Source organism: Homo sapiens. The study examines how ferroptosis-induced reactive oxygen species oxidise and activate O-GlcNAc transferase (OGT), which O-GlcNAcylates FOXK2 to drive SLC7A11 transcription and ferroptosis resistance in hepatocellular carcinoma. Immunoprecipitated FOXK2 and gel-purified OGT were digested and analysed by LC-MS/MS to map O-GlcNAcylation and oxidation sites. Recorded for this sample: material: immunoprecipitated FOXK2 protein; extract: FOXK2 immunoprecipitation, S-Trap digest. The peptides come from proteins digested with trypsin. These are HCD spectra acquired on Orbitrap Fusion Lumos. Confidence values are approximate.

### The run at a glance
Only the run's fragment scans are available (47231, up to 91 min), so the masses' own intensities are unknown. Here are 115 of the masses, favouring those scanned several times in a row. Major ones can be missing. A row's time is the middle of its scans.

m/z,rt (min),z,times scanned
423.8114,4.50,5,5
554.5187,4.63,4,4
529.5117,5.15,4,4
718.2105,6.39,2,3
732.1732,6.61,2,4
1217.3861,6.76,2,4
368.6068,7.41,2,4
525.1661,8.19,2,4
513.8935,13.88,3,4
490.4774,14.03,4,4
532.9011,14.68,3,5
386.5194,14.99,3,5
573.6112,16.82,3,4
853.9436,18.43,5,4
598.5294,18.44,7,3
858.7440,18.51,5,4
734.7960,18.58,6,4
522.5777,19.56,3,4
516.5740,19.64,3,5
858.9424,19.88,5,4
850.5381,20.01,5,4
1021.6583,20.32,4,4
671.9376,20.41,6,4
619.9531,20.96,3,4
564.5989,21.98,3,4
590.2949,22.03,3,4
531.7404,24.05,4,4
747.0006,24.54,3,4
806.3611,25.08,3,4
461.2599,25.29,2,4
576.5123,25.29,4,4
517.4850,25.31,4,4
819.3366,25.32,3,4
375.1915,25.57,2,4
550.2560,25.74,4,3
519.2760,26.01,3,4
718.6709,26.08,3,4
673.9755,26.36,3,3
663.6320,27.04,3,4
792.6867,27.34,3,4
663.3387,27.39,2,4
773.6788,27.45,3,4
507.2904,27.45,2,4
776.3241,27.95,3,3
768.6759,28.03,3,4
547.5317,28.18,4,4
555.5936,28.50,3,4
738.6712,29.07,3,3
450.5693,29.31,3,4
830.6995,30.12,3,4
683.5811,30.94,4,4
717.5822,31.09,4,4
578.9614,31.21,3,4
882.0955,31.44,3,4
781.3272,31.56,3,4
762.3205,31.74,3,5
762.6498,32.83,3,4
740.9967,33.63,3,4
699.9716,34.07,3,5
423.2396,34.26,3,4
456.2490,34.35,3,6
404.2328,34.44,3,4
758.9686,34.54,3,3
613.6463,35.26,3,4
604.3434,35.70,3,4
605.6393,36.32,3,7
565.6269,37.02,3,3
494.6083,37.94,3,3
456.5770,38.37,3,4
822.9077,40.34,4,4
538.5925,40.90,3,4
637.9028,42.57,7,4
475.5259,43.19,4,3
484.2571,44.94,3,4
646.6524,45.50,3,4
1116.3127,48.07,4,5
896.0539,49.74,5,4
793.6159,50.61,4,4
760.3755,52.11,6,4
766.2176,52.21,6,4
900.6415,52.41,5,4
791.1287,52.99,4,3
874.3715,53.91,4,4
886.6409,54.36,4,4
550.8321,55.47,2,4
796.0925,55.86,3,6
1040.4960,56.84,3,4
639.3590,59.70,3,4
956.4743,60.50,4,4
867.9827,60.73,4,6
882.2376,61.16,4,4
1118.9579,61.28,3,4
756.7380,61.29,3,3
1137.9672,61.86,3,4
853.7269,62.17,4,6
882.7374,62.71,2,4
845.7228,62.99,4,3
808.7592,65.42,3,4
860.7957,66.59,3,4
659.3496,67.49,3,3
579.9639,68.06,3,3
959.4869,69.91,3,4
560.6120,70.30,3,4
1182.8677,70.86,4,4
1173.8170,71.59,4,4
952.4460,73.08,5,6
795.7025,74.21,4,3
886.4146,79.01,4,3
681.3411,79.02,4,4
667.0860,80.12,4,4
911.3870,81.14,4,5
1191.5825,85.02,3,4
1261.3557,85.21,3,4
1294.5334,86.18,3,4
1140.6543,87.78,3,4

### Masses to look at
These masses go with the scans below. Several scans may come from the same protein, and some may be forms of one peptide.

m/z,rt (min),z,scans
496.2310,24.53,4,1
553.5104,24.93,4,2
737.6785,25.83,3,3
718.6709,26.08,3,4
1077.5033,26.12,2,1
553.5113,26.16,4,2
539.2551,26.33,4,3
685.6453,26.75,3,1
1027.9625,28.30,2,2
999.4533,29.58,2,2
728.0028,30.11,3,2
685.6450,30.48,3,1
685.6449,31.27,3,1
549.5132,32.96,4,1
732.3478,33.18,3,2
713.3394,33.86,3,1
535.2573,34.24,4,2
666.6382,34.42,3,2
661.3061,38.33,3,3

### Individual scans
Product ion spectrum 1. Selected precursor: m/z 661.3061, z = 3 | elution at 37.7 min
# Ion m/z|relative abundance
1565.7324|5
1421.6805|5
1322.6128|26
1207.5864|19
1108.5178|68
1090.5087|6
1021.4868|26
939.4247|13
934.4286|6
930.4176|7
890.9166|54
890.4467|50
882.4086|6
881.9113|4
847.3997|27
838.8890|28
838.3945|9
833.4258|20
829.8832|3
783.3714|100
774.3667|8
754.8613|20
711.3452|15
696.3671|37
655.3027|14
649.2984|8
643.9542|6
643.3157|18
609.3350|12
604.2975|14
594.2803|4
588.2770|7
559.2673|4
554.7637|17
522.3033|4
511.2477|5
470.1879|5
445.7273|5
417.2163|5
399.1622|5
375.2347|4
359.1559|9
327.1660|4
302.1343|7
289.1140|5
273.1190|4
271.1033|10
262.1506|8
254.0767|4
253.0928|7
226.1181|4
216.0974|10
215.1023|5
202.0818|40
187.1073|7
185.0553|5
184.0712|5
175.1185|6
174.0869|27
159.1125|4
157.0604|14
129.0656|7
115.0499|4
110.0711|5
Peptide: NSSQGSVDVSMGHSSFISR [0.99]
Protein: Forkhead box protein K2 (FOXK2, Q01167)
Matched peaks:
110.0711,imm(H)
159.1125,internal SV-CO
174.0869,a2
175.1185,y1
184.0712,b2-H2O
185.0553,b2-NH3
187.1073,internal SV
202.0818,b2
215.1023,internal VD
216.0974,internal SQ
262.1506,y2
271.1033,b3-H2O
273.1190,internal SQG
289.1140,b3
302.1343,internal SVD
359.1559,internal GSVD
375.2347,y3
399.1622,b4-H2O
417.2163,y7(2+)
445.7273,y8(2+)
511.2477,y9(2+)
522.3033,y4
554.7637,y10(2+)
594.2803,y17(3+)
604.2975,y11(2+)
609.3350,y5
655.3027,precursor-H2O(3+)
696.3671,y6
711.3452,y13(2+)
754.8613,y14(2+)
774.3667,y15-H2O(2+)
783.3714,y15(2+)
833.4258,y7
838.3945,y16-H2O(2+)
838.8890,y16-NH3(2+)
847.3997,y16(2+)
881.9113,y17-H2O(2+)
882.4086,y17-NH3(2+)
890.4467,y8
890.9166,y17(2+)
934.4286,y18(2+)
1021.4868,y9
1090.5087,y10-H2O
1108.5178,y10
1207.5864,y11
1322.6128,y12
1421.6805,y13
1565.7324,y15

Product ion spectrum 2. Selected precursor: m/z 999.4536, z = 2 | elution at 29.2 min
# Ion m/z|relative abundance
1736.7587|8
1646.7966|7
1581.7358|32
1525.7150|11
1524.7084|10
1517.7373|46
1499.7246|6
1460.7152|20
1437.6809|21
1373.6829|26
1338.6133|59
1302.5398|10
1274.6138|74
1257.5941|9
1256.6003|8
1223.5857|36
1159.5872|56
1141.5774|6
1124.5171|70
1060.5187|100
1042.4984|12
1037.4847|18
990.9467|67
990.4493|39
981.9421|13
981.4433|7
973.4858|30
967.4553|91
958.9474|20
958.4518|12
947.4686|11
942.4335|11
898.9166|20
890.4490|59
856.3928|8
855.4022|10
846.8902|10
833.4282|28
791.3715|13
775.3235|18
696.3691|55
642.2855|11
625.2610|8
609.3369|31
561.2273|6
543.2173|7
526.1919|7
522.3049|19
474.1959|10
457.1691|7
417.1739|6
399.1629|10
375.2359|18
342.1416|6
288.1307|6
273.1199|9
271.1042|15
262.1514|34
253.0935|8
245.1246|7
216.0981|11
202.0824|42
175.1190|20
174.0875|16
Against scan 1, this peptide measures about 16.00 Da heavier. The peaks in common include scan 1's y1, y2, y3, y4, y5, y6, y7 and y8. Moved by the same mass: that scan's y9 to 1037.4847, y10 to 1124.5171, y11 to 1223.5857, y12 to 1338.6133, y13 to 1437.6809.
Peptide: NSSQGSVDVSM(ox)GHSSFISR [0.99]
Protein: Forkhead box protein K2 (FOXK2, Q01167)
Matched peaks:
174.0875,a2
175.1190,y1
202.0824,b2
216.0981,internal SQ
245.1246,y2-NH3
262.1514,y2
271.1042,b3-H2O
273.1199,internal SQG
375.2359,y3
399.1629,b4-H2O
417.1739,b4
457.1691,b5-NH3
474.1959,b5
522.3049,y4
543.2173,b6-H2O
561.2273,b6
609.3369,y5
642.2855,b7-H2O
696.3691,y6
775.3235,b8
791.3715,y15(2+)
833.4282,y7
846.8902,y16-NH3(2+)
855.4022,y16(2+)
890.4490,y8
898.9166,y17(2+)
942.4335,y18(2+)
967.4553,precursor-CH4SO(2+)
973.4858,y9-CH4SO
990.4493,precursor-H2O(2+)
990.9467,precursor-NH3(2+)
1037.4847,y9
1060.5187,y10-CH4SO
1124.5171,y10
1159.5872,y11-CH4SO
1223.5857,y11
1274.6138,y12-CH4SO
1302.5398,b13
1338.6133,y12
1373.6829,y13-CH4SO
1437.6809,y13
1460.7152,y14-CH4SO
1517.7373,y15-CH4SO
1524.7084,y14
1525.7150,y14 isotope
1581.7358,y15
1736.7587,b17

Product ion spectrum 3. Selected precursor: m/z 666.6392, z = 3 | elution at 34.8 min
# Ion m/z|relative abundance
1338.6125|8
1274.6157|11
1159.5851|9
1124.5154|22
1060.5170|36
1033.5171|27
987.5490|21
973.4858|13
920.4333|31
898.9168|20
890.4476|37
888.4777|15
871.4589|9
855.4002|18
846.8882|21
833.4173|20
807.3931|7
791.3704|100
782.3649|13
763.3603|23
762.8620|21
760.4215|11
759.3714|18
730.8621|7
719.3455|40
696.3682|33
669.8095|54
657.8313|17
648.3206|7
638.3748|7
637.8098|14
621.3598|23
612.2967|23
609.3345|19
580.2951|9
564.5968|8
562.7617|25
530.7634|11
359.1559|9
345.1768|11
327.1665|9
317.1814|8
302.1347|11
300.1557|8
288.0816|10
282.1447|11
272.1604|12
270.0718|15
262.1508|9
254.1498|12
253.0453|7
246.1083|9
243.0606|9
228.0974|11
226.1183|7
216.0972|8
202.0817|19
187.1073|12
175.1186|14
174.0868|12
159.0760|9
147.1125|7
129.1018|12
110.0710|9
Same neutral mass as scan 2, at another charge, but 6 min later. Recurring here: that scan's y5, y6, y8, y10, y12, y15(2+), y16(2+) and y17(2+).
Peptide: NSSQGSVDVSM(ox)GHSSFISR [0.99]
Protein: Forkhead box protein K2 (FOXK2, Q01167)
Matched peaks:
110.0710,imm(H)
174.0868,a2
175.1186,y1
187.1073,internal SV
202.0817,b2
216.0972,internal SQ
262.1508,y2
302.1347,internal SVD
359.1559,internal GSVD
530.7634,y10-CH4SO(2+)
562.7617,y10(2+)
580.2951,y11-CH4SO(2+)
609.3345,y5
612.2967,y11(2+)
637.8098,y12-CH4SO(2+)
669.8095,y12(2+)
696.3682,y6
719.3455,y13(2+)
730.8621,y14-CH4SO(2+)
759.3714,y15-CH4SO(2+)
762.8620,y14(2+)
763.3603,y14(2+) isotope
782.3649,y15-H2O(2+)
791.3704,y15(2+)
846.8882,y16-NH3(2+)
855.4002,y16(2+)
890.4476,y8
898.9168,y17(2+)
973.4858,y9-CH4SO
1060.5170,y10-CH4SO
1124.5154,y10
1159.5851,y11-CH4SO
1274.6157,y12-CH4SO
1338.6125,y12

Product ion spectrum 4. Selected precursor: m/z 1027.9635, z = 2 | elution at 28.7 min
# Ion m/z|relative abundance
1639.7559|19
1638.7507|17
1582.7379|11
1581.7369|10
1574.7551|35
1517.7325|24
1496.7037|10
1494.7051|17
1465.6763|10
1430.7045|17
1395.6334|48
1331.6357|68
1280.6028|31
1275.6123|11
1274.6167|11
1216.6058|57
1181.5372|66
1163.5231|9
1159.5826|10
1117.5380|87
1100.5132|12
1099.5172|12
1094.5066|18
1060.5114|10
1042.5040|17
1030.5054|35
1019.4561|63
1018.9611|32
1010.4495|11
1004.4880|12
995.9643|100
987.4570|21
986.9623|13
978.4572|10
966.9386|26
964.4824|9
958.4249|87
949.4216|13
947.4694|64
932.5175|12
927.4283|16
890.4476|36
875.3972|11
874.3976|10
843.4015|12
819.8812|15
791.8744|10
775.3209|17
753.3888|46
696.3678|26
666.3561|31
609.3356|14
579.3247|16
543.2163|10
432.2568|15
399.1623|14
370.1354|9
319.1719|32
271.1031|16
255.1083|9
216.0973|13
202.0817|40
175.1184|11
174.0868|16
Peptide: no confident match

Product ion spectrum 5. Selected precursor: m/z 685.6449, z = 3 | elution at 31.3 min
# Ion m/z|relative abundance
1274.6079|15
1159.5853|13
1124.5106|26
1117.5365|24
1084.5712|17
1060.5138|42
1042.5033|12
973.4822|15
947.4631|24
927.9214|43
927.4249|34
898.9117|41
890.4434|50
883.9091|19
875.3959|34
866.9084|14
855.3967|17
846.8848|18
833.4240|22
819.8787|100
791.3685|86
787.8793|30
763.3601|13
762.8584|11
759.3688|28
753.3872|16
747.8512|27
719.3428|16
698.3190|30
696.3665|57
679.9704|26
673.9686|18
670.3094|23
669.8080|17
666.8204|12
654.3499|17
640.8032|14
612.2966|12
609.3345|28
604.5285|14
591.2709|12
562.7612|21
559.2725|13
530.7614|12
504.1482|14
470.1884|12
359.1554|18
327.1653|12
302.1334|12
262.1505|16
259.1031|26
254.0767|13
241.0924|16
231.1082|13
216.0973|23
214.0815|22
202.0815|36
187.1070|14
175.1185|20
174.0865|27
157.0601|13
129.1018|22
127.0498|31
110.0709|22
Relative to scan 3, this peptide measures about 57.02 Da heavier. Recurring here: that scan's y10(2+), y11(2+), y12(2+), y13(2+), y14(2+), y15(2+), y16(2+) and y17(2+). Moved by the same mass: scan 3's b2 to 259.1031.
Peptide: (cam)-NSSQGSVDVSM(ox)GHSSFISR [0.65]
Protein: Forkhead box protein K2 (FOXK2, Q01167), if the peptide is right
Matched peaks:
110.0709,imm(H)
175.1185,y1
231.1082,a2
241.0924,b2-H2O
259.1031,b2
262.1505,y2
302.1334,internal SVD
359.1554,internal GSVD
530.7614,y10-CH4SO(2+)
562.7612,y10(2+)
609.3345,y5
612.2966,y11(2+)
669.8080,y12(2+)
670.3094,y12(2+) isotope
679.9704,precursor-NH3(3+)
696.3665,y6
719.3428,y13(2+)
759.3688,y15-CH4SO(2+)
762.8584,y14(2+)
763.3601,y14(2+) isotope
791.3685,y15(2+)
833.4240,y7
846.8848,y16-NH3(2+)
855.3967,y16(2+)
866.9084,y17-CH4SO(2+)
890.4434,y8
898.9117,y17(2+)
973.4822,y9-CH4SO
1060.5138,y10-CH4SO
1124.5106,y10
1159.5853,y11-CH4SO
1274.6079,y12-CH4SO

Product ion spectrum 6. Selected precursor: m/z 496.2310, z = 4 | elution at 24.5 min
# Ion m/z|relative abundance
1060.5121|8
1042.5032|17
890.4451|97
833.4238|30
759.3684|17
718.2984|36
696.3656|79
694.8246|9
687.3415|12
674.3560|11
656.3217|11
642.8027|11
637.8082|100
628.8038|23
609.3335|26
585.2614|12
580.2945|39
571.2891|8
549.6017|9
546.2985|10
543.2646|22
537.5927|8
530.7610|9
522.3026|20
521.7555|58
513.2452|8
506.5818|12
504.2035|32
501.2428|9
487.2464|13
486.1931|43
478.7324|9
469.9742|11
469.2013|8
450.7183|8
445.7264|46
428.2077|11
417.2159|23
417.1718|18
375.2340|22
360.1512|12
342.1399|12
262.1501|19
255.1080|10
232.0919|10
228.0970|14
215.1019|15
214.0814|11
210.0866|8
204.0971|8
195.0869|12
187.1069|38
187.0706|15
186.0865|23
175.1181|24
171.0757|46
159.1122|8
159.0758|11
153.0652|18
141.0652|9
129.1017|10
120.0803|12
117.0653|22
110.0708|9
Same neutral mass as scan 1, in a different charge state, but 13 min earlier. The peaks in common include scan 1's y3, y4, y5, y6, y7, y7(2+), y8 and y8(2+).
Peptide: NSSQGSVDVSMGHSSFISR [0.99]
Protein: Forkhead box protein K2 (FOXK2, Q01167)
Matched peaks:
110.0708,imm(H)
120.0803,imm(F)
175.1181,y1
262.1501,y2
360.1512,internal SSQG
375.2340,y3
417.1718,b4
417.2159,y7(2+)
445.7264,y8(2+)
522.3026,y4
609.3335,y5
696.3656,y6
833.4238,y7
890.4451,y8

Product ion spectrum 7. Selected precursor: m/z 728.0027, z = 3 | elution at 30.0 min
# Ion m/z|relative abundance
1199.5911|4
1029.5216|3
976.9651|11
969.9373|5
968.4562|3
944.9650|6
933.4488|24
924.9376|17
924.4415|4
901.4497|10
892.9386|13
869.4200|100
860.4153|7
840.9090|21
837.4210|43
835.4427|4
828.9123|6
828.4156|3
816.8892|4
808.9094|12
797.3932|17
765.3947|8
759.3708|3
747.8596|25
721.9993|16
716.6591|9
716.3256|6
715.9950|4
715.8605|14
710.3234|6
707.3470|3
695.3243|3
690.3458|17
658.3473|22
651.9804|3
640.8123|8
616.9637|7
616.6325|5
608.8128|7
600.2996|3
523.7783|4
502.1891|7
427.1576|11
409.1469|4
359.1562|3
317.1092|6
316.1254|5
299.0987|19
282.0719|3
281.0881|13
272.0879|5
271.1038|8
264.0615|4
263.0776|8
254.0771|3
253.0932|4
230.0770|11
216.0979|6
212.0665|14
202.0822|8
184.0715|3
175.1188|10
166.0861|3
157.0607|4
Peptide: (fo)-NSSQGSVDVSM(ox)GHSSFISRR [0.90]
Protein: Forkhead box protein K2 (FOXK2, Q01167)
Matched peaks:
175.1188,y1
202.0822,a2
212.0665,b2-H2O
216.0979,internal SQ
230.0770,b2
299.0987,b3-H2O
317.1092,b3
359.1562,internal GSVD
427.1576,b4-H2O
502.1891,b5
523.7783,y9(2+)
608.8128,y11-CH4SO(2+)
640.8123,y11(2+)
658.3473,y12-CH4SO(2+)
690.3458,y12(2+)
715.8605,y13-CH4SO(2+)
721.9993,precursor-H2O(3+)
747.8596,y13(2+)
765.3947,y14-CH4SO(2+)
797.3932,y14(2+)
808.9094,y15-CH4SO(2+)
835.4427,y7-NH3
837.4210,y16-CH4SO(2+)
840.9090,y15(2+)
860.4153,y16-H2O(2+)
869.4200,y16(2+)
901.4497,y17-CH4SO(2+)
924.4415,y17-H2O(2+)
924.9376,y17-NH3(2+)
933.4488,y17(2+)
944.9650,y18-CH4SO(2+)
968.4562,y18-NH3(2+)
976.9651,y18(2+)
1029.5216,y9-NH3

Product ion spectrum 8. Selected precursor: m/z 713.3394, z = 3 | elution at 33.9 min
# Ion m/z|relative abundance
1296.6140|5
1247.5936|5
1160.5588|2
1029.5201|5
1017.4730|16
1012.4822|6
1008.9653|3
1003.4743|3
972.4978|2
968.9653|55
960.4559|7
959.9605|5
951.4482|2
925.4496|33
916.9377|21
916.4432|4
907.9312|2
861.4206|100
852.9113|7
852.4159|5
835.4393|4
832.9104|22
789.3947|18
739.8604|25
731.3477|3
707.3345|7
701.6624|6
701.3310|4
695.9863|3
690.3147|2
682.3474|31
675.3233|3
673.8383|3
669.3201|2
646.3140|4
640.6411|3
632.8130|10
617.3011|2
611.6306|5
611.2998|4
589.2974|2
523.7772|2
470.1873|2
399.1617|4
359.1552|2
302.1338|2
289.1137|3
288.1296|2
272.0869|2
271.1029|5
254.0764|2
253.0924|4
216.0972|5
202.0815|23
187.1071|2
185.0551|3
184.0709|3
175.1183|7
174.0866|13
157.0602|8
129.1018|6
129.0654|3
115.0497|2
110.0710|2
Against scan 1, this peptide measures about 156.10 Da heavier. Recurring here: scan 1's b2, b3 and y1. Moved by the same mass, divided by the ion's charge: that scan's y8(2+) to 523.7772 (y9(2+) here), y9(2+) to 589.2974 (y10(2+) here), y10(2+) to 632.8130 (y11(2+) here), y11(2+) to 682.3474 (y12(2+) here), y13(2+) to 789.3947 (y14(2+) here).
Peptide: NSSQGSVDVSMGHSSFISRR [0.99]
Protein: Forkhead box protein K2 (FOXK2, Q01167)
Matched peaks:
110.0710,imm(H)
174.0866,a2
175.1183,y1
184.0709,b2-H2O
185.0551,b2-NH3
187.1071,internal SV
202.0815,b2
216.0972,internal SQ
271.1029,b3-H2O
272.0869,b3-NH3
289.1137,b3
302.1338,internal SVD
359.1552,internal GSVD
399.1617,b4-H2O
523.7772,y9(2+)
589.2974,y10(2+)
617.3011,y17(3+)
632.8130,y11(2+)
646.3140,y18(3+)
673.8383,y12-NH3(2+)
675.3233,y19(3+)
682.3474,y12(2+)
707.3345,precursor-H2O(3+)
731.3477,y13-NH3(2+)
739.8604,y13(2+)
789.3947,y14(2+)
832.9104,y15(2+)
835.4393,y7-NH3
852.4159,y16-H2O(2+)
852.9113,y16-NH3(2+)
861.4206,y16(2+)
916.4432,y17-H2O(2+)
916.9377,y17-NH3(2+)
925.4496,y17(2+)
959.9605,y18-H2O(2+)
960.4559,y18-NH3(2+)
968.9653,y18(2+)
972.4978,y8-NH3
1003.4743,y19-H2O(2+)
1012.4822,y19(2+)
1029.5201,y9-NH3
1160.5588,y10-NH3
1247.5936,y11-NH3

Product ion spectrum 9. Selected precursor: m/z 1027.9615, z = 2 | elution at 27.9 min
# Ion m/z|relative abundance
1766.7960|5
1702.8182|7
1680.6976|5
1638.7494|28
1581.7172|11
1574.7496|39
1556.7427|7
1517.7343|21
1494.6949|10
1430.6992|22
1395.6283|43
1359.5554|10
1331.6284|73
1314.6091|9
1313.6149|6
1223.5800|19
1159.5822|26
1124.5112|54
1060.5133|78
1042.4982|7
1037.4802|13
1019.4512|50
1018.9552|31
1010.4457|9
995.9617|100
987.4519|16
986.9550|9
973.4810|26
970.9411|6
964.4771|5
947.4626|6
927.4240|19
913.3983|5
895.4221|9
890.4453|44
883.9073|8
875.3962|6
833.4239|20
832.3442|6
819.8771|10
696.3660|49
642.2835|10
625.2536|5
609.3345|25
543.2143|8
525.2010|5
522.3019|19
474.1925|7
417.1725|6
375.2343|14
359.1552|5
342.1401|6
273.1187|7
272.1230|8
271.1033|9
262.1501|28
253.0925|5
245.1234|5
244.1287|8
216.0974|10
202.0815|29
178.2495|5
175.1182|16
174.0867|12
Compared with scan 3, the neutral mass is about 57.01 Da heavier. Recurring here: that scan's b2, y1, y2, y5, y6, y8 and y10. Shifted by that mass, divided by the ion's charge: scan 3's y12 to 1395.6283, y15(2+) to 819.8771, y16(2+) to 883.9073, y17(2+) to 927.4240.
Peptide: NSSQGSVD(cam)VSM(ox)GHSSFISR [0.90]
Protein: Forkhead box protein K2 (FOXK2, Q01167)
Matched peaks:
174.0867,a2
175.1182,y1
202.0815,b2
216.0974,internal SQ
244.1287,internal GSV
245.1234,y2-NH3
262.1501,y2
271.1033,b3-H2O
272.1230,internal VD(cam)
273.1187,internal SQG
359.1552,internal SVD(cam)
375.2343,y3
417.1725,b4
474.1925,b5
522.3019,y4
543.2143,b6-H2O
609.3345,y5
642.2835,b7-H2O
696.3660,y6
819.8771,y15(2+)
832.3442,b8
833.4239,y7
875.3962,y16-NH3(2+)
883.9073,y16(2+)
890.4453,y8
895.4221,y17-CH4SO(2+)
913.3983,b9-H2O
927.4240,y17(2+)
970.9411,y18(2+)
973.4810,y9-CH4SO
995.9617,precursor-CH4SO(2+)
1018.9552,precursor-H2O(2+)
1019.4512,precursor-NH3(2+)
1037.4802,y9
1060.5133,y10-CH4SO
1124.5112,y10
1159.5822,y11-CH4SO
1223.5800,y11
1331.6284,y12-CH4SO
1359.5554,b13
1395.6283,y12
1430.6992,y13-CH4SO
1494.6949,y13
1517.7343,y14-CH4SO
1574.7496,y15-CH4SO
1581.7172,y14
1638.7494,y15
1680.6976,b16
1702.8182,y16-CH4SO
1766.7960,y16

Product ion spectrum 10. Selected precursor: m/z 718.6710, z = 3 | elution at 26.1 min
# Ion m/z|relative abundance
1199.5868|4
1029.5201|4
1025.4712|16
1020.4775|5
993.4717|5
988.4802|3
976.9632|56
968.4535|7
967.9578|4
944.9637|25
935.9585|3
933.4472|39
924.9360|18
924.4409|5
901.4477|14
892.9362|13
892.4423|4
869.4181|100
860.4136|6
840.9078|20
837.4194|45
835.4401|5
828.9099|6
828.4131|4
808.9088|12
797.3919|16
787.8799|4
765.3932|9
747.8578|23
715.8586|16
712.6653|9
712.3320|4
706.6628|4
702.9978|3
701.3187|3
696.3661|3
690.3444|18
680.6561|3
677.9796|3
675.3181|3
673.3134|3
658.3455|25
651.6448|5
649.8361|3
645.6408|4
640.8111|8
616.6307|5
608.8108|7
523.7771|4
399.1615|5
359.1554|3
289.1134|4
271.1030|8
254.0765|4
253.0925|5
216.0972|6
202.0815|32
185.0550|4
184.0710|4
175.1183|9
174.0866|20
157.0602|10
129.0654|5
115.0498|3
Relative to scan 8, this peptide measures about 15.99 Da heavier. The peaks in common include scan 8's b2, b3, y1 and y9(2+). Shifted by that mass, divided by the ion's charge: that scan's y11(2+) to 640.8111, y12(2+) to 690.3444, y13(2+) to 747.8578, y14(2+) to 797.3919, y15(2+) to 840.9078.
Peptide: NSSQGSVDVSM(ox)GHSSFISRR [0.99]
Protein: Forkhead box protein K2 (FOXK2, Q01167)
Matched peaks:
174.0866,a2
175.1183,y1
184.0710,b2-H2O
185.0550,b2-NH3
202.0815,b2
216.0972,internal SQ
271.1030,b3-H2O
289.1134,b3
359.1554,internal GSVD
399.1615,b4-H2O
523.7771,y9(2+)
608.8108,y11-CH4SO(2+)
640.8111,y11(2+)
651.6448,y18(3+)
658.3455,y12-CH4SO(2+)
680.6561,y19(3+)
690.3444,y12(2+)
712.6653,precursor-H2O(3+)
715.8586,y13-CH4SO(2+)
747.8578,y13(2+)
765.3932,y14-CH4SO(2+)
797.3919,y14(2+)
808.9088,y15-CH4SO(2+)
835.4401,y7-NH3
837.4194,y16-CH4SO(2+)
840.9078,y15(2+)
860.4136,y16-H2O(2+)
869.4181,y16(2+)
901.4477,y17-CH4SO(2+)
924.4409,y17-H2O(2+)
924.9360,y17-NH3(2+)
933.4472,y17(2+)
944.9637,y18-CH4SO(2+)
967.9578,y18-H2O(2+)
968.4535,y18-NH3(2+)
976.9632,y18(2+)
988.4802,y19-CH4SO(2+)
1020.4775,y19(2+)
1029.5201,y9-NH3

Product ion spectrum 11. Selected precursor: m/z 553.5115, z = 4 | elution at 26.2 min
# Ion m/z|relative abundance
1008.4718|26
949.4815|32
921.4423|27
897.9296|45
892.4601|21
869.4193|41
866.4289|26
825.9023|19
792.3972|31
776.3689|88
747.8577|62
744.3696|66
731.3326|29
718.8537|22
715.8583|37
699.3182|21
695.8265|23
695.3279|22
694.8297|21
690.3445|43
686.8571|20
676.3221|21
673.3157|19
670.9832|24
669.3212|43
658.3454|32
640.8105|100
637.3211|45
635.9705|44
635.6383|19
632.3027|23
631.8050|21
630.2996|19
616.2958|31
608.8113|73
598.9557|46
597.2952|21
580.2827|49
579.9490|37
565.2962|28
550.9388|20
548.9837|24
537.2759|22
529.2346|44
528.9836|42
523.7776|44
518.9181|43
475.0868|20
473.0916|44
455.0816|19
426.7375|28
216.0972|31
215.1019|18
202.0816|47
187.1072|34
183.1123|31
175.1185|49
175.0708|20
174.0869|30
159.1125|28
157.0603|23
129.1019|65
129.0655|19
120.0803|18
Compared with scan 10, this peptide measures about 57.03 Da heavier. Recurring here: that scan's b2, y1, y9(2+), y11(2+) and y12(2+). Moved by the same mass, divided by the ion's charge: scan 10's y13(2+) to 776.3689, y14(2+) to 825.9023, y15(2+) to 869.4193, y16(2+) to 897.9296.
Peptide: NSSQGSVD(cam)VSM(ox)GHSSFISRR [0.70]
Protein: Forkhead box protein K2 (FOXK2, Q01167), if the peptide is right
Matched peaks:
120.0803,imm(F)
174.0869,a2
175.1185,y1
202.0816,b2
426.7375,y7(2+)
523.7776,y9(2+)
550.9388,y14(3+)
565.2962,y10-CH4SO(2+)
579.9490,y15(3+)
580.2827,y15(3+) isotope
597.2952,y10(2+)
598.9557,y16(3+)
608.8113,y11-CH4SO(2+)
631.8050,y11-H2O(2+)
632.3027,y11-NH3(2+)
640.8105,y11(2+)
658.3454,y12-CH4SO(2+)
690.3445,y12(2+)
744.3696,y13-CH4SO(2+)
776.3689,y13(2+)
825.9023,y14(2+)
869.4193,y15(2+)
897.9296,y16(2+)

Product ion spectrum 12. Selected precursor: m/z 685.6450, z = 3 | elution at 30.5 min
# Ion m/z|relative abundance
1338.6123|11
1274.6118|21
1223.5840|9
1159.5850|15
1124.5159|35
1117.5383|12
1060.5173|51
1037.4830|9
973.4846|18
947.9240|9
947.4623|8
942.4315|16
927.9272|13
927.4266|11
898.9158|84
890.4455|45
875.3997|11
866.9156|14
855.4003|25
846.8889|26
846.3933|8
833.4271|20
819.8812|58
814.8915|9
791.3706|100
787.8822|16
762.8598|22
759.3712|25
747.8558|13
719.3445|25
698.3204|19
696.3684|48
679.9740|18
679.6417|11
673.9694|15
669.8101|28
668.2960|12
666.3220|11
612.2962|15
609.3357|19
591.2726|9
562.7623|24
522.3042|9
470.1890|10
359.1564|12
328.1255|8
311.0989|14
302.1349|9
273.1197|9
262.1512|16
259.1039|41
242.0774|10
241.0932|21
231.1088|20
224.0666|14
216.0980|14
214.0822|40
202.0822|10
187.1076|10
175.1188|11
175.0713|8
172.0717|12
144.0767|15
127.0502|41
The same neutral mass as scan 9, at another charge, but 3 min later. A modification may sit on another residue here, which would move the fragments between the two sites. Shared peaks include that scan's y4, y5, y6, y7, y8, y9, y10 and y11.
Peptide: (cam)-NSSQGSVDVSM(ox)GHSSFISR [0.85]
Protein: Forkhead box protein K2 (FOXK2, Q01167)
Matched peaks:
144.0767,a1
172.0717,b1
175.0713,internal SS
175.1188,y1
187.1076,internal SV
216.0980,internal SQ
231.1088,a2
241.0932,b2-H2O
242.0774,b2-NH3
259.1039,b2
262.1512,y2
273.1197,internal SQG
302.1349,internal SVD
328.1255,b3-H2O
359.1564,internal GSVD
522.3042,y4
562.7623,y10(2+)
609.3357,y5
612.2962,y11(2+)
669.8101,y12(2+)
679.6417,precursor-H2O(3+)
679.9740,precursor-NH3(3+)
696.3684,y6
719.3445,y13(2+)
759.3712,y15-CH4SO(2+)
762.8598,y14(2+)
791.3706,y15(2+)
833.4271,y7
846.3933,y16-H2O(2+)
846.8889,y16-NH3(2+)
855.4003,y16(2+)
866.9156,y17-CH4SO(2+)
890.4455,y8
898.9158,y17(2+)
942.4315,y18(2+)
973.4846,y9-CH4SO
1037.4830,y9
1060.5173,y10-CH4SO
1124.5159,y10
1159.5850,y11-CH4SO
1223.5840,y11
1274.6118,y12-CH4SO
1338.6123,y12

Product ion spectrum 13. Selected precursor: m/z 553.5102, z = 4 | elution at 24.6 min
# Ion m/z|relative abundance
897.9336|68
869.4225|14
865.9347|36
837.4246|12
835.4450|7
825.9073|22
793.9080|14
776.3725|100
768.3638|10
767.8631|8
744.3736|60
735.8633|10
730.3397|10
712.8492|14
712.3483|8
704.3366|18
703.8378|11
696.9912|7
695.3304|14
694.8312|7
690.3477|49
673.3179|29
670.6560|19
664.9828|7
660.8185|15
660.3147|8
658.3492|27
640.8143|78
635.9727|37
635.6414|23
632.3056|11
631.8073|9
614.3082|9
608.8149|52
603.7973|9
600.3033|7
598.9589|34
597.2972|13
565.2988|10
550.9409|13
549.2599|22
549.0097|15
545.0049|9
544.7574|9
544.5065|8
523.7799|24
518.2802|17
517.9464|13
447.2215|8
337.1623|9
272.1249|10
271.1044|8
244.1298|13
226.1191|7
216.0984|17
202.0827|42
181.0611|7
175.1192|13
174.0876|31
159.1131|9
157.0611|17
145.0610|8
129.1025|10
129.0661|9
Compared with scan 10, this peptide measures about 57.02 Da heavier. Shared peaks include that scan's b2, y1, y9(2+), y11(2+) and y12(2+). Shifted by that mass, divided by the ion's charge: scan 10's y13(2+) to 776.3725, y14(2+) to 825.9073, y15(2+) to 869.4225, y16(2+) to 897.9336, y18(3+) to 670.6560.
Peptide: NSSQGSVD(cam)VSM(ox)GHSSFISRR [0.90]
Protein: Forkhead box protein K2 (FOXK2, Q01167)
Matched peaks:
145.0610,internal GS
174.0876,a2
175.1192,y1
202.0827,b2
216.0984,internal SQ
226.1191,internal GSV-H2O
244.1298,internal GSV
271.1044,b3-H2O
272.1249,internal VD(cam)
523.7799,y9(2+)
549.0097,precursor-H2O(4+)
549.2599,precursor-NH3(4+)
550.9409,y14(3+)
565.2988,y10-CH4SO(2+)
597.2972,y10(2+)
598.9589,y16(3+)
608.8149,y11-CH4SO(2+)
631.8073,y11-H2O(2+)
632.3056,y11-NH3(2+)
640.8143,y11(2+)
658.3492,y12-CH4SO(2+)
670.6560,y18(3+)
690.3477,y12(2+)
744.3736,y13-CH4SO(2+)
767.8631,y13-NH3(2+)
768.3638,y13-NH3(2+) isotope
776.3725,y13(2+)
793.9080,y14-CH4SO(2+)
825.9073,y14(2+)
835.4450,y7-NH3
837.4246,y15-CH4SO(2+)
865.9347,y16-CH4SO(2+)
869.4225,y15(2+)
897.9336,y16(2+)

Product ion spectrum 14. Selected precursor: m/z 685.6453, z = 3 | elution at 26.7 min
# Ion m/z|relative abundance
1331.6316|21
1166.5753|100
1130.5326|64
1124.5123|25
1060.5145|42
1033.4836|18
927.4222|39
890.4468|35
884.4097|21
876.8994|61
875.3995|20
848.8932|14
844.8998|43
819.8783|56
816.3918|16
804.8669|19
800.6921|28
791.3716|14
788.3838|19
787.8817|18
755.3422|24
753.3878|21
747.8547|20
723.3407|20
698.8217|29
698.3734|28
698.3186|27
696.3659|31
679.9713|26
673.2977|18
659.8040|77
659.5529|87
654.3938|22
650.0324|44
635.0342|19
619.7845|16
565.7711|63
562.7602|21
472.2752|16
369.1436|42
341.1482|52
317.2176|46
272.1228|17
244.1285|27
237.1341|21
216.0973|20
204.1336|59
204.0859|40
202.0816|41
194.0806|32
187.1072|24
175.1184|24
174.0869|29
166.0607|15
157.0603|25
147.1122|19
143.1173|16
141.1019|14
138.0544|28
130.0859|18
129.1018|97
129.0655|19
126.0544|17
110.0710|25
Same precursor as scan 12, but 4 min earlier. A modification may sit on another residue here, which would move the fragments between the two sites. Shared peaks include scan 12's y1, y6, y8, y10 and y10(2+).
Peptide: NSSQGSVD(cam)VSM(ox)GHSSFISR [0.70]
Protein: Forkhead box protein K2 (FOXK2, Q01167), if the peptide is right
Matched peaks:
110.0710,imm(H)
174.0869,a2
175.1184,y1
202.0816,b2
244.1285,internal GSV
562.7602,y10(2+)
679.9713,precursor-NH3(3+)
696.3659,y6
698.3186,y12(2+)
698.8217,y12(2+) isotope
747.8547,y13(2+)
787.8817,y15-CH4SO(2+)
788.3838,y15-CH4SO(2+) isotope
791.3716,y14(2+)
816.3918,y7-NH3
819.8783,y15(2+)
875.3995,y16-NH3(2+)
890.4468,y8
927.4222,y17(2+)
1060.5145,y10-CH4SO
1124.5123,y10
1331.6316,y12-CH4SO

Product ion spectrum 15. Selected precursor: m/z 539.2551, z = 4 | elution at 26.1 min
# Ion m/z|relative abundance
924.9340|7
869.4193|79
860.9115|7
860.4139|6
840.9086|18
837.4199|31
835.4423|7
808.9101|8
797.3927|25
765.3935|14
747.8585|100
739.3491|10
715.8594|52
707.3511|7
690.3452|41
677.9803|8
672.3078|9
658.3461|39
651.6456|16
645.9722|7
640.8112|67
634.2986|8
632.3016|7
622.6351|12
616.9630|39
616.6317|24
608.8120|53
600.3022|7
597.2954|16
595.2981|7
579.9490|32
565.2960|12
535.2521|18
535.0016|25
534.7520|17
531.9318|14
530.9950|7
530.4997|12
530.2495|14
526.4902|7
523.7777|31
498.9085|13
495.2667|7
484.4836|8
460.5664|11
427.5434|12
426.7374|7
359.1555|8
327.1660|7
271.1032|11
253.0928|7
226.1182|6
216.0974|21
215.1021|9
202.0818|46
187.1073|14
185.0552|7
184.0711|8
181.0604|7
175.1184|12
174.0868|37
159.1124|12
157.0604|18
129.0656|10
Same neutral mass as scan 10, at another charge and at about the same time. Shared peaks include that scan's y9(2+), y11(2+), y12(2+), y13(2+), y14(2+), y15(2+), y16(2+) and y18(3+).
Peptide: NSSQGSVDVSM(ox)GHSSFISRR [0.99]
Protein: Forkhead box protein K2 (FOXK2, Q01167)
Matched peaks:
159.1124,internal SV-CO
174.0868,a2
175.1184,y1
184.0711,b2-H2O
185.0552,b2-NH3
187.1073,internal SV
202.0818,b2
215.1021,internal VD
216.0974,internal SQ
271.1032,b3-H2O
359.1555,internal GSVD
426.7374,y7(2+)
427.5434,y11(3+)
460.5664,y12(3+)
495.2667,y8(2+)
498.9085,y13(3+)
523.7777,y9(2+)
531.9318,y14(3+)
534.7520,precursor-H2O(4+)
535.0016,precursor-NH3(4+)
535.2521,precursor-NH3(4+) isotope
565.2960,y10-CH4SO(2+)
579.9490,y16(3+)
597.2954,y10(2+)
608.8120,y11-CH4SO(2+)
622.6351,y17(3+)
632.3016,y11-NH3(2+)
640.8112,y11(2+)
651.6456,y18(3+)
658.3461,y12-CH4SO(2+)
690.3452,y12(2+)
715.8594,y13-CH4SO(2+)
739.3491,y13-NH3(2+)
747.8585,y13(2+)
765.3935,y14-CH4SO(2+)
797.3927,y14(2+)
808.9101,y15-CH4SO(2+)
835.4423,y7-NH3
837.4199,y16-CH4SO(2+)
840.9086,y15(2+)
860.4139,y16-H2O(2+)
860.9115,y16-NH3(2+)
869.4193,y16(2+)
924.9340,y17-NH3(2+)

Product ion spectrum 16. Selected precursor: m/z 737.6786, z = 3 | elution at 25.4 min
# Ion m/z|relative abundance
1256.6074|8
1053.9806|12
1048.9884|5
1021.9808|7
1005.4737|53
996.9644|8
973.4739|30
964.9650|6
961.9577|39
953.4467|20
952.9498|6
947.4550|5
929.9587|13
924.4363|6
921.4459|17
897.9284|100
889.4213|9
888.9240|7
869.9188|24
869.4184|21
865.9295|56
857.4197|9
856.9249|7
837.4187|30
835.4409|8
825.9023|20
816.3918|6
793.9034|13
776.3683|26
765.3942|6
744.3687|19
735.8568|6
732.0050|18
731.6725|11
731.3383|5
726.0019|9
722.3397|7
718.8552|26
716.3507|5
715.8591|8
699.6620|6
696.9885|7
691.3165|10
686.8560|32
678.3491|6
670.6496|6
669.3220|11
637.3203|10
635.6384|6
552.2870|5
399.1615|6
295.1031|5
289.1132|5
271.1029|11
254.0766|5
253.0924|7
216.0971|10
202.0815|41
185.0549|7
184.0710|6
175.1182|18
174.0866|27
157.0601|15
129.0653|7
Same neutral mass as scan 13, at another charge. A modification may sit on another residue here, which would move the fragments between the two sites. The peaks in common include that scan's b2, y1, y13(2+), y14(2+), y15(2+), y16(2+) and y18(3+).
Peptide: NSSQGSVDVSM(ox)GH(cam)SSFISRR [0.70]
Protein: Forkhead box protein K2 (FOXK2, Q01167), if the peptide is right
Matched peaks:
174.0866,a2
175.1182,y1
184.0710,b2-H2O
185.0549,b2-NH3
202.0815,b2
216.0971,internal SQ
271.1029,b3-H2O
289.1132,b3
399.1615,b4-H2O
552.2870,y9(2+)
637.3203,y11-CH4SO(2+)
669.3220,y11(2+)
670.6496,y18(3+)
686.8560,y12-CH4SO(2+)
699.6620,y19(3+)
718.8552,y12(2+)
731.6725,precursor-H2O(3+)
732.0050,precursor-NH3(3+)
744.3687,y13-CH4SO(2+)
776.3683,y13(2+)
793.9034,y14-CH4SO(2+)
825.9023,y14(2+)
835.4409,y7-NH3
837.4187,y15-CH4SO(2+)
865.9295,y16-CH4SO(2+)
869.4184,y15(2+)
869.9188,y15(2+) isotope
888.9240,y16-H2O(2+)
889.4213,y16-NH3(2+)
897.9284,y16(2+)
929.9587,y17-CH4SO(2+)
952.9498,y17-H2O(2+)
953.4467,y17-NH3(2+)
961.9577,y17(2+)
973.4739,y18-CH4SO(2+)
996.9644,y18-NH3(2+)
1005.4737,y18(2+)
1048.9884,y19(2+)

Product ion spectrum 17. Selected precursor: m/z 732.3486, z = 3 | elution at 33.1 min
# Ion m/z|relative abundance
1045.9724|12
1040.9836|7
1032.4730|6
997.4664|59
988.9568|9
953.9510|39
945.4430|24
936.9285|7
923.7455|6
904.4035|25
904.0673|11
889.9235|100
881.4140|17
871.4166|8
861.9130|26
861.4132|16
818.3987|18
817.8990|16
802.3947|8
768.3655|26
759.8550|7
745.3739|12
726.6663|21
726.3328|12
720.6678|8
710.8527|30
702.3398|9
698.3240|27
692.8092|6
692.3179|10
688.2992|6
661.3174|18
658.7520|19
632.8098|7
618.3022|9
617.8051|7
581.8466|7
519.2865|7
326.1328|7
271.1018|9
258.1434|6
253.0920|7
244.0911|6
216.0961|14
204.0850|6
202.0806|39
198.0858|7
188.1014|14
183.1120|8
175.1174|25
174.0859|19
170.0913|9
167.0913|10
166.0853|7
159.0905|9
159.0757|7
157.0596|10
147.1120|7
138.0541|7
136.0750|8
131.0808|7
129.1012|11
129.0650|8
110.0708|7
Relative to scan 8, the neutral mass is about 57.03 Da heavier. Recurring here: scan 8's b2 and y1. Shifted by that mass, divided by the ion's charge: that scan's y10(2+) to 617.8051, y11(2+) to 661.3174, y12(2+) to 710.8527, y13(2+) to 768.3655, y14(2+) to 817.8990.
Peptide: NSSQGSVDVSMGH(cam)SSFISRR [0.60] or NSSQGSVDVSM(cam)GHSSFISRR [0.15]
Protein: Forkhead box protein K2 (FOXK2, Q01167), if the peptide is right
Matched peaks, taking the likeliest candidate:
110.0708,imm(H)
174.0859,a2
175.1174,y1
188.1014,internal SQ-CO
198.0858,internal SQ-H2O
202.0806,b2
216.0961,internal SQ
271.1018,b3-H2O
617.8051,y10(2+)
618.3022,y10(2+) isotope
661.3174,y11(2+)
702.3398,y12-NH3(2+)
710.8527,y12(2+)
726.3328,precursor-H2O(3+)
726.6663,precursor-NH3(3+)
759.8550,y13-NH3(2+)
768.3655,y13(2+)
817.8990,y14(2+)
818.3987,y14(2+) isotope
861.4132,y15(2+)
861.9130,y15(2+) isotope
881.4140,y16-NH3(2+)
889.9235,y16(2+)
945.4430,y17-NH3(2+)
953.9510,y17(2+)
988.9568,y18-NH3(2+)
997.4664,y18(2+)
1032.4730,y19-NH3(2+)
1040.9836,y19(2+)

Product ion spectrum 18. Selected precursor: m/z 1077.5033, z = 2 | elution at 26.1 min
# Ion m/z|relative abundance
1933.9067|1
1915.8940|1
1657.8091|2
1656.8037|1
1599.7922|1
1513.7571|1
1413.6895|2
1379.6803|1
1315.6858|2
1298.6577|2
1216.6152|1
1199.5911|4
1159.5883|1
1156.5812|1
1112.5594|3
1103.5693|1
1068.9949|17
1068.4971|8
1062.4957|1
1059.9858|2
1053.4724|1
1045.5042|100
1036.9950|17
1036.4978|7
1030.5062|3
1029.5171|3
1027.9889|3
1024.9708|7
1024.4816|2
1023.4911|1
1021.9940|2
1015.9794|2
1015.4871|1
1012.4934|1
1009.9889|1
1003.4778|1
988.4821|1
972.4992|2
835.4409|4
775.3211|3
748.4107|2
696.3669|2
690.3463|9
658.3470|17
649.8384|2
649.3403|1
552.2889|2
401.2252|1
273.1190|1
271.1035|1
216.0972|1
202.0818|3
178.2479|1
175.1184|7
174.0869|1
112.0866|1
The same neutral mass as scan 15, in a different charge state and at about the same time. The peaks in common include that scan's b2, y1 and y12(2+).
Peptide: NSSQGSVDVSM(ox)GHSSFISRR [0.60]
Protein: Forkhead box protein K2 (FOXK2, Q01167), if the peptide is right
Matched peaks:
112.0866,imm(R-NH3)
174.0869,a2
175.1184,y1
202.0818,b2
271.1035,b3-H2O
273.1190,internal SQG
401.2252,y3-NH3
658.3470,y12-CH4SO(2+)
690.3463,y12(2+)
748.4107,y6-NH3
775.3211,b8
835.4409,y7-NH3
972.4992,y8-NH3
1029.5171,y9-NH3
1045.5042,precursor-CH4SO(2+)
1068.4971,precursor-H2O(2+)
1068.9949,precursor-NH3(2+)
1216.6152,y11-CH4SO
1315.6858,y12-CH4SO
1379.6803,y12
1915.8940,b19-CH4SO

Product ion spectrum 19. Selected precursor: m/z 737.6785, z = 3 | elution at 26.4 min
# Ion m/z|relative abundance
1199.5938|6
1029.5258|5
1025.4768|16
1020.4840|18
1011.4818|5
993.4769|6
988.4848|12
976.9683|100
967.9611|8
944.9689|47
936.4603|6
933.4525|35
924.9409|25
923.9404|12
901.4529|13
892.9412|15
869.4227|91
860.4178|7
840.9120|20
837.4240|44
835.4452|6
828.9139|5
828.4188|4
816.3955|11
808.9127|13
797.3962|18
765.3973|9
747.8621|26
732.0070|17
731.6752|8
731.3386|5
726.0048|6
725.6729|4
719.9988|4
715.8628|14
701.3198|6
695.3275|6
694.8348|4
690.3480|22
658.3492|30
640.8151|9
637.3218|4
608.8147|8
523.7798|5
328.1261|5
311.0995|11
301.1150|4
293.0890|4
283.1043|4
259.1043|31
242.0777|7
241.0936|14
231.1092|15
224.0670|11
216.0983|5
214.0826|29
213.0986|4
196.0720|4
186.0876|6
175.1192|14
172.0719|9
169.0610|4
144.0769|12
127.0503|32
Same neutral mass as scan 13, at another charge, but 2 min later. A modification may sit on another residue here, which would move the fragments between the two sites. Recurring here: that scan's y1, y9(2+), y11(2+) and y12(2+).
Peptide: (cam)-NSSQGSVDVSM(ox)GHSSFISRR [0.90]
Protein: Forkhead box protein K2 (FOXK2, Q01167)
Matched peaks:
144.0769,a1
172.0719,b1
175.1192,y1
186.0876,internal QG
216.0983,internal SQ
231.1092,a2
241.0936,b2-H2O
242.0777,b2-NH3
259.1043,b2
328.1261,b3-H2O
523.7798,y9(2+)
608.8147,y11-CH4SO(2+)
640.8151,y11(2+)
658.3492,y12-CH4SO(2+)
690.3480,y12(2+)
715.8628,y13-CH4SO(2+)
731.6752,precursor-H2O(3+)
732.0070,precursor-NH3(3+)
747.8621,y13(2+)
765.3973,y14-CH4SO(2+)
797.3962,y14(2+)
808.9127,y15-CH4SO(2+)
835.4452,y7-NH3
837.4240,y16-CH4SO(2+)
840.9120,y15(2+)
860.4178,y16-H2O(2+)
869.4227,y16(2+)
901.4529,y17-CH4SO(2+)
924.9409,y17-NH3(2+)
933.4525,y17(2+)
944.9689,y18-CH4SO(2+)
967.9611,y18-H2O(2+)
976.9683,y18(2+)
988.4848,y19-CH4SO(2+)
1011.4818,y19-H2O(2+)
1020.4840,y19(2+)
1029.5258,y9-NH3

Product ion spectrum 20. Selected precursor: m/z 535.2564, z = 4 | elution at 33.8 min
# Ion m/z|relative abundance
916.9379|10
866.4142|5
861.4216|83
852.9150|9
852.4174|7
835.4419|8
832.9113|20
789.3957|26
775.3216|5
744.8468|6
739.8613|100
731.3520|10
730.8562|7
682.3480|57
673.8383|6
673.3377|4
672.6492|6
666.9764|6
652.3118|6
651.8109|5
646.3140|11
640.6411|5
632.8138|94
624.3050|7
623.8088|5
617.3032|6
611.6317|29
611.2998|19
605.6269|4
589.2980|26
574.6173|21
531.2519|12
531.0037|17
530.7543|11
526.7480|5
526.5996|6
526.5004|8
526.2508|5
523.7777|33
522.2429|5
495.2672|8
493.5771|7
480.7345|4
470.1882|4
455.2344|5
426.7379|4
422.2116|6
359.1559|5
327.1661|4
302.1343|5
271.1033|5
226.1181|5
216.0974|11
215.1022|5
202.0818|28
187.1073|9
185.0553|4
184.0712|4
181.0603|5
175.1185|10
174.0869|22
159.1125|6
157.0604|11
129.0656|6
The same neutral mass as scan 8, in a different charge state and at about the same time. Shared peaks include that scan's y11(2+), y12(2+), y13(2+), y14(2+), y15(2+), y16(2+), y17(3+) and y18(3+).
Peptide: NSSQGSVDVSMGHSSFISRR [0.99]
Protein: Forkhead box protein K2 (FOXK2, Q01167)
Matched peaks:
159.1125,internal SV-CO
174.0869,a2
175.1185,y1
184.0712,b2-H2O
185.0553,b2-NH3
187.1073,internal SV
202.0818,b2
215.1022,internal VD
216.0974,internal SQ
271.1033,b3-H2O
302.1343,internal SVD
359.1559,internal GSVD
422.2116,y11(3+)
426.7379,y7(2+)
455.2344,y12(3+)
493.5771,y13(3+)
495.2672,y8(2+)
523.7777,y9(2+)
526.5996,y14(3+)
530.7543,precursor-H2O(4+)
531.0037,precursor-NH3(4+)
531.2519,precursor-NH3(4+) isotope
574.6173,y16(3+)
589.2980,y10(2+)
617.3032,y17(3+)
623.8088,y11-H2O(2+)
624.3050,y11-NH3(2+)
632.8138,y11(2+)
646.3140,y18(3+)
673.3377,y12-H2O(2+)
673.8383,y12-NH3(2+)
682.3480,y12(2+)
730.8562,y13-H2O(2+)
731.3520,y13-NH3(2+)
739.8613,y13(2+)
775.3216,b8
789.3957,y14(2+)
832.9113,y15(2+)
835.4419,y7-NH3
852.4174,y16-H2O(2+)
852.9150,y16-NH3(2+)
861.4216,y16(2+)
916.9379,y17-NH3(2+)

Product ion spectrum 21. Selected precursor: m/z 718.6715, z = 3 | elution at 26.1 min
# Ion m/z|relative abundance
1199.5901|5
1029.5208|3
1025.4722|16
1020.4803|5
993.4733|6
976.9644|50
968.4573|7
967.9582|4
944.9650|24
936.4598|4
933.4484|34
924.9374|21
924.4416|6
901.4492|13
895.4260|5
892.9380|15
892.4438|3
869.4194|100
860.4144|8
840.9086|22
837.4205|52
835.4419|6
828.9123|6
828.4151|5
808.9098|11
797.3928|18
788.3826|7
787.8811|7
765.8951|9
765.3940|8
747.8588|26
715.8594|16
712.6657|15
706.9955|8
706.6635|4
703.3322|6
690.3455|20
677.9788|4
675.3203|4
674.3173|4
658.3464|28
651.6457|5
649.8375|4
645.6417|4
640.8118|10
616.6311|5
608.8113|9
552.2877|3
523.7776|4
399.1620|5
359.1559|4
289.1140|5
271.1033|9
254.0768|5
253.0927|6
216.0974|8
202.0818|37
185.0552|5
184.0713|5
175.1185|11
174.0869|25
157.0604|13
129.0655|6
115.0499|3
The same neutral mass as scan 15, in a different charge state and at about the same time. Shared peaks include that scan's y9(2+), y11(2+), y12(2+), y13(2+), y14(2+), y15(2+), y16(2+) and y18(3+).
Peptide: NSSQGSVDVSM(ox)GHSSFISRR [0.99]
Protein: Forkhead box protein K2 (FOXK2, Q01167)
Matched peaks:
174.0869,a2
175.1185,y1
184.0713,b2-H2O
185.0552,b2-NH3
202.0818,b2
216.0974,internal SQ
271.1033,b3-H2O
289.1140,b3
359.1559,internal GSVD
399.1620,b4-H2O
523.7776,y9(2+)
608.8113,y11-CH4SO(2+)
640.8118,y11(2+)
651.6457,y18(3+)
658.3464,y12-CH4SO(2+)
690.3455,y12(2+)
712.6657,precursor-H2O(3+)
715.8594,y13-CH4SO(2+)
747.8588,y13(2+)
765.3940,y14-CH4SO(2+)
765.8951,y14-CH4SO(2+) isotope
788.3826,y14-H2O(2+)
797.3928,y14(2+)
808.9098,y15-CH4SO(2+)
835.4419,y7-NH3
837.4205,y16-CH4SO(2+)
840.9086,y15(2+)
860.4144,y16-H2O(2+)
869.4194,y16(2+)
901.4492,y17-CH4SO(2+)
924.4416,y17-H2O(2+)
924.9374,y17-NH3(2+)
933.4484,y17(2+)
944.9650,y18-CH4SO(2+)
967.9582,y18-H2O(2+)
968.4573,y18-NH3(2+)
976.9644,y18(2+)
1020.4803,y19(2+)
1029.5208,y9-NH3

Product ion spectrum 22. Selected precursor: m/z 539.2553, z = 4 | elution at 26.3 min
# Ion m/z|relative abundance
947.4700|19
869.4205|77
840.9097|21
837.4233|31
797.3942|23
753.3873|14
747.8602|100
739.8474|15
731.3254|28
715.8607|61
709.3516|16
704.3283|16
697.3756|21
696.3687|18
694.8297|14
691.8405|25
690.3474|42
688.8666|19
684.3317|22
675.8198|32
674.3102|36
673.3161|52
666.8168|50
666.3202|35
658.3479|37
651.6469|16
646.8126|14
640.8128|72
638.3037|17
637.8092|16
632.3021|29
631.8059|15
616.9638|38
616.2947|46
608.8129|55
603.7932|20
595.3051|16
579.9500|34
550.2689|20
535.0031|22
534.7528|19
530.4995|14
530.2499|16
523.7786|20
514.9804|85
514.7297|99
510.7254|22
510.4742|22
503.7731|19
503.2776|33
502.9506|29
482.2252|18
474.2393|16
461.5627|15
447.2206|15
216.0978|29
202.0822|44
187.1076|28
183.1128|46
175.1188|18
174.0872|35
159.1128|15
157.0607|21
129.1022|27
The same neutral mass as scan 21, in a different charge state and at about the same time. Shared peaks include scan 21's y9(2+), y11(2+), y12(2+), y13(2+), y14(2+), y15(2+), y16(2+) and y18(3+).
Peptide: NSSQGSVDVSM(ox)GHSSFISRR [0.90]
Protein: Forkhead box protein K2 (FOXK2, Q01167)
Matched peaks:
174.0872,a2
175.1188,y1
202.0822,b2
523.7786,y9(2+)
534.7528,precursor-H2O(4+)
535.0031,precursor-NH3(4+)
579.9500,y16(3+)
608.8129,y11-CH4SO(2+)
631.8059,y11-H2O(2+)
632.3021,y11-NH3(2+)
640.8128,y11(2+)
651.6469,y18(3+)
658.3479,y12-CH4SO(2+)
690.3474,y12(2+)
715.8607,y13-CH4SO(2+)
747.8602,y13(2+)
797.3942,y14(2+)
837.4233,y16-CH4SO(2+)
840.9097,y15(2+)
869.4205,y16(2+)

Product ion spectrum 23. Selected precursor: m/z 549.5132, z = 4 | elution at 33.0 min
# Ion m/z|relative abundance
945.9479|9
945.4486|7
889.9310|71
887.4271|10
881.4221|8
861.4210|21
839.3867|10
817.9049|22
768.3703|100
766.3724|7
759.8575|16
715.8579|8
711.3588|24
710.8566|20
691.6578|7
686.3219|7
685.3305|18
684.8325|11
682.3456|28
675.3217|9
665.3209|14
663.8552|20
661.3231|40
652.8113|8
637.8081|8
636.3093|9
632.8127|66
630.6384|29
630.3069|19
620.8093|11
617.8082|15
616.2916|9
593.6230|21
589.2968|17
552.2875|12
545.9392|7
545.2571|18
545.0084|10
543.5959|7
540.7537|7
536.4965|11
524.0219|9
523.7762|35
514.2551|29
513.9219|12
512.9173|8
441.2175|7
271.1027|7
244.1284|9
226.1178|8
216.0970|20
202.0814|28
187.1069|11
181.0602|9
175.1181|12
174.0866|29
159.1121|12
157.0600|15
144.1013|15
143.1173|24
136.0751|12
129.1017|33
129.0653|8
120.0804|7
Peptide: no peptide assigned

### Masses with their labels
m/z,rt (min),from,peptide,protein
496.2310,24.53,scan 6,NSSQGSVDVSMGHSSFISR,FOXK2
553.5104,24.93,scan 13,NSSQGSVD(cam)VSM(ox)GHSSFISRR,FOXK2
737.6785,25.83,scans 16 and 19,(cam)-NSSQGSVDVSM(ox)GHSSFISRR,FOXK2
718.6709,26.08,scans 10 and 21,NSSQGSVDVSM(ox)GHSSFISRR,FOXK2
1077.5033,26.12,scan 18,NSSQGSVDVSM(ox)GHSSFISRR (uncertain),"FOXK2, if the peptide is right"
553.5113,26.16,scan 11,NSSQGSVD(cam)VSM(ox)GHSSFISRR (uncertain),"FOXK2, if the peptide is right"
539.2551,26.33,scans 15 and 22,NSSQGSVDVSM(ox)GHSSFISRR,FOXK2
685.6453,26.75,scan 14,NSSQGSVD(cam)VSM(ox)GHSSFISR (uncertain),"FOXK2, if the peptide is right"
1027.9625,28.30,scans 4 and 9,NSSQGSVD(cam)VSM(ox)GHSSFISR,FOXK2
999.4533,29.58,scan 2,NSSQGSVDVSM(ox)GHSSFISR,FOXK2
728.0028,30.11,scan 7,(fo)-NSSQGSVDVSM(ox)GHSSFISRR,FOXK2
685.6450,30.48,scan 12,(cam)-NSSQGSVDVSM(ox)GHSSFISR,FOXK2
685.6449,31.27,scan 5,(cam)-NSSQGSVDVSM(ox)GHSSFISR (uncertain),"FOXK2, if the peptide is right"
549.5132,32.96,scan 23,unknown,-
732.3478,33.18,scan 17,NSSQGSVDVSMGH(cam)SSFISRR (uncertain),"FOXK2, if the peptide is right"
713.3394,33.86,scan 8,NSSQGSVDVSMGHSSFISRR,FOXK2
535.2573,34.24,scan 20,NSSQGSVDVSMGHSSFISRR,FOXK2
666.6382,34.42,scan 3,NSSQGSVDVSM(ox)GHSSFISR,FOXK2
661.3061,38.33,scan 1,NSSQGSVDVSMGHSSFISR,FOXK2

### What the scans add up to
- Scans 1, 2, 3, 6, 7, 8, 9, 10, 12, 13, 15, 19, 20, 21 and 22: 2 peptides of Forkhead box protein K2 (FOXK2, Q01167). These scans cover residues 59-78 of its 660 residues. Scans 5, 11, 14, 16, 17 and 18 may belong here too.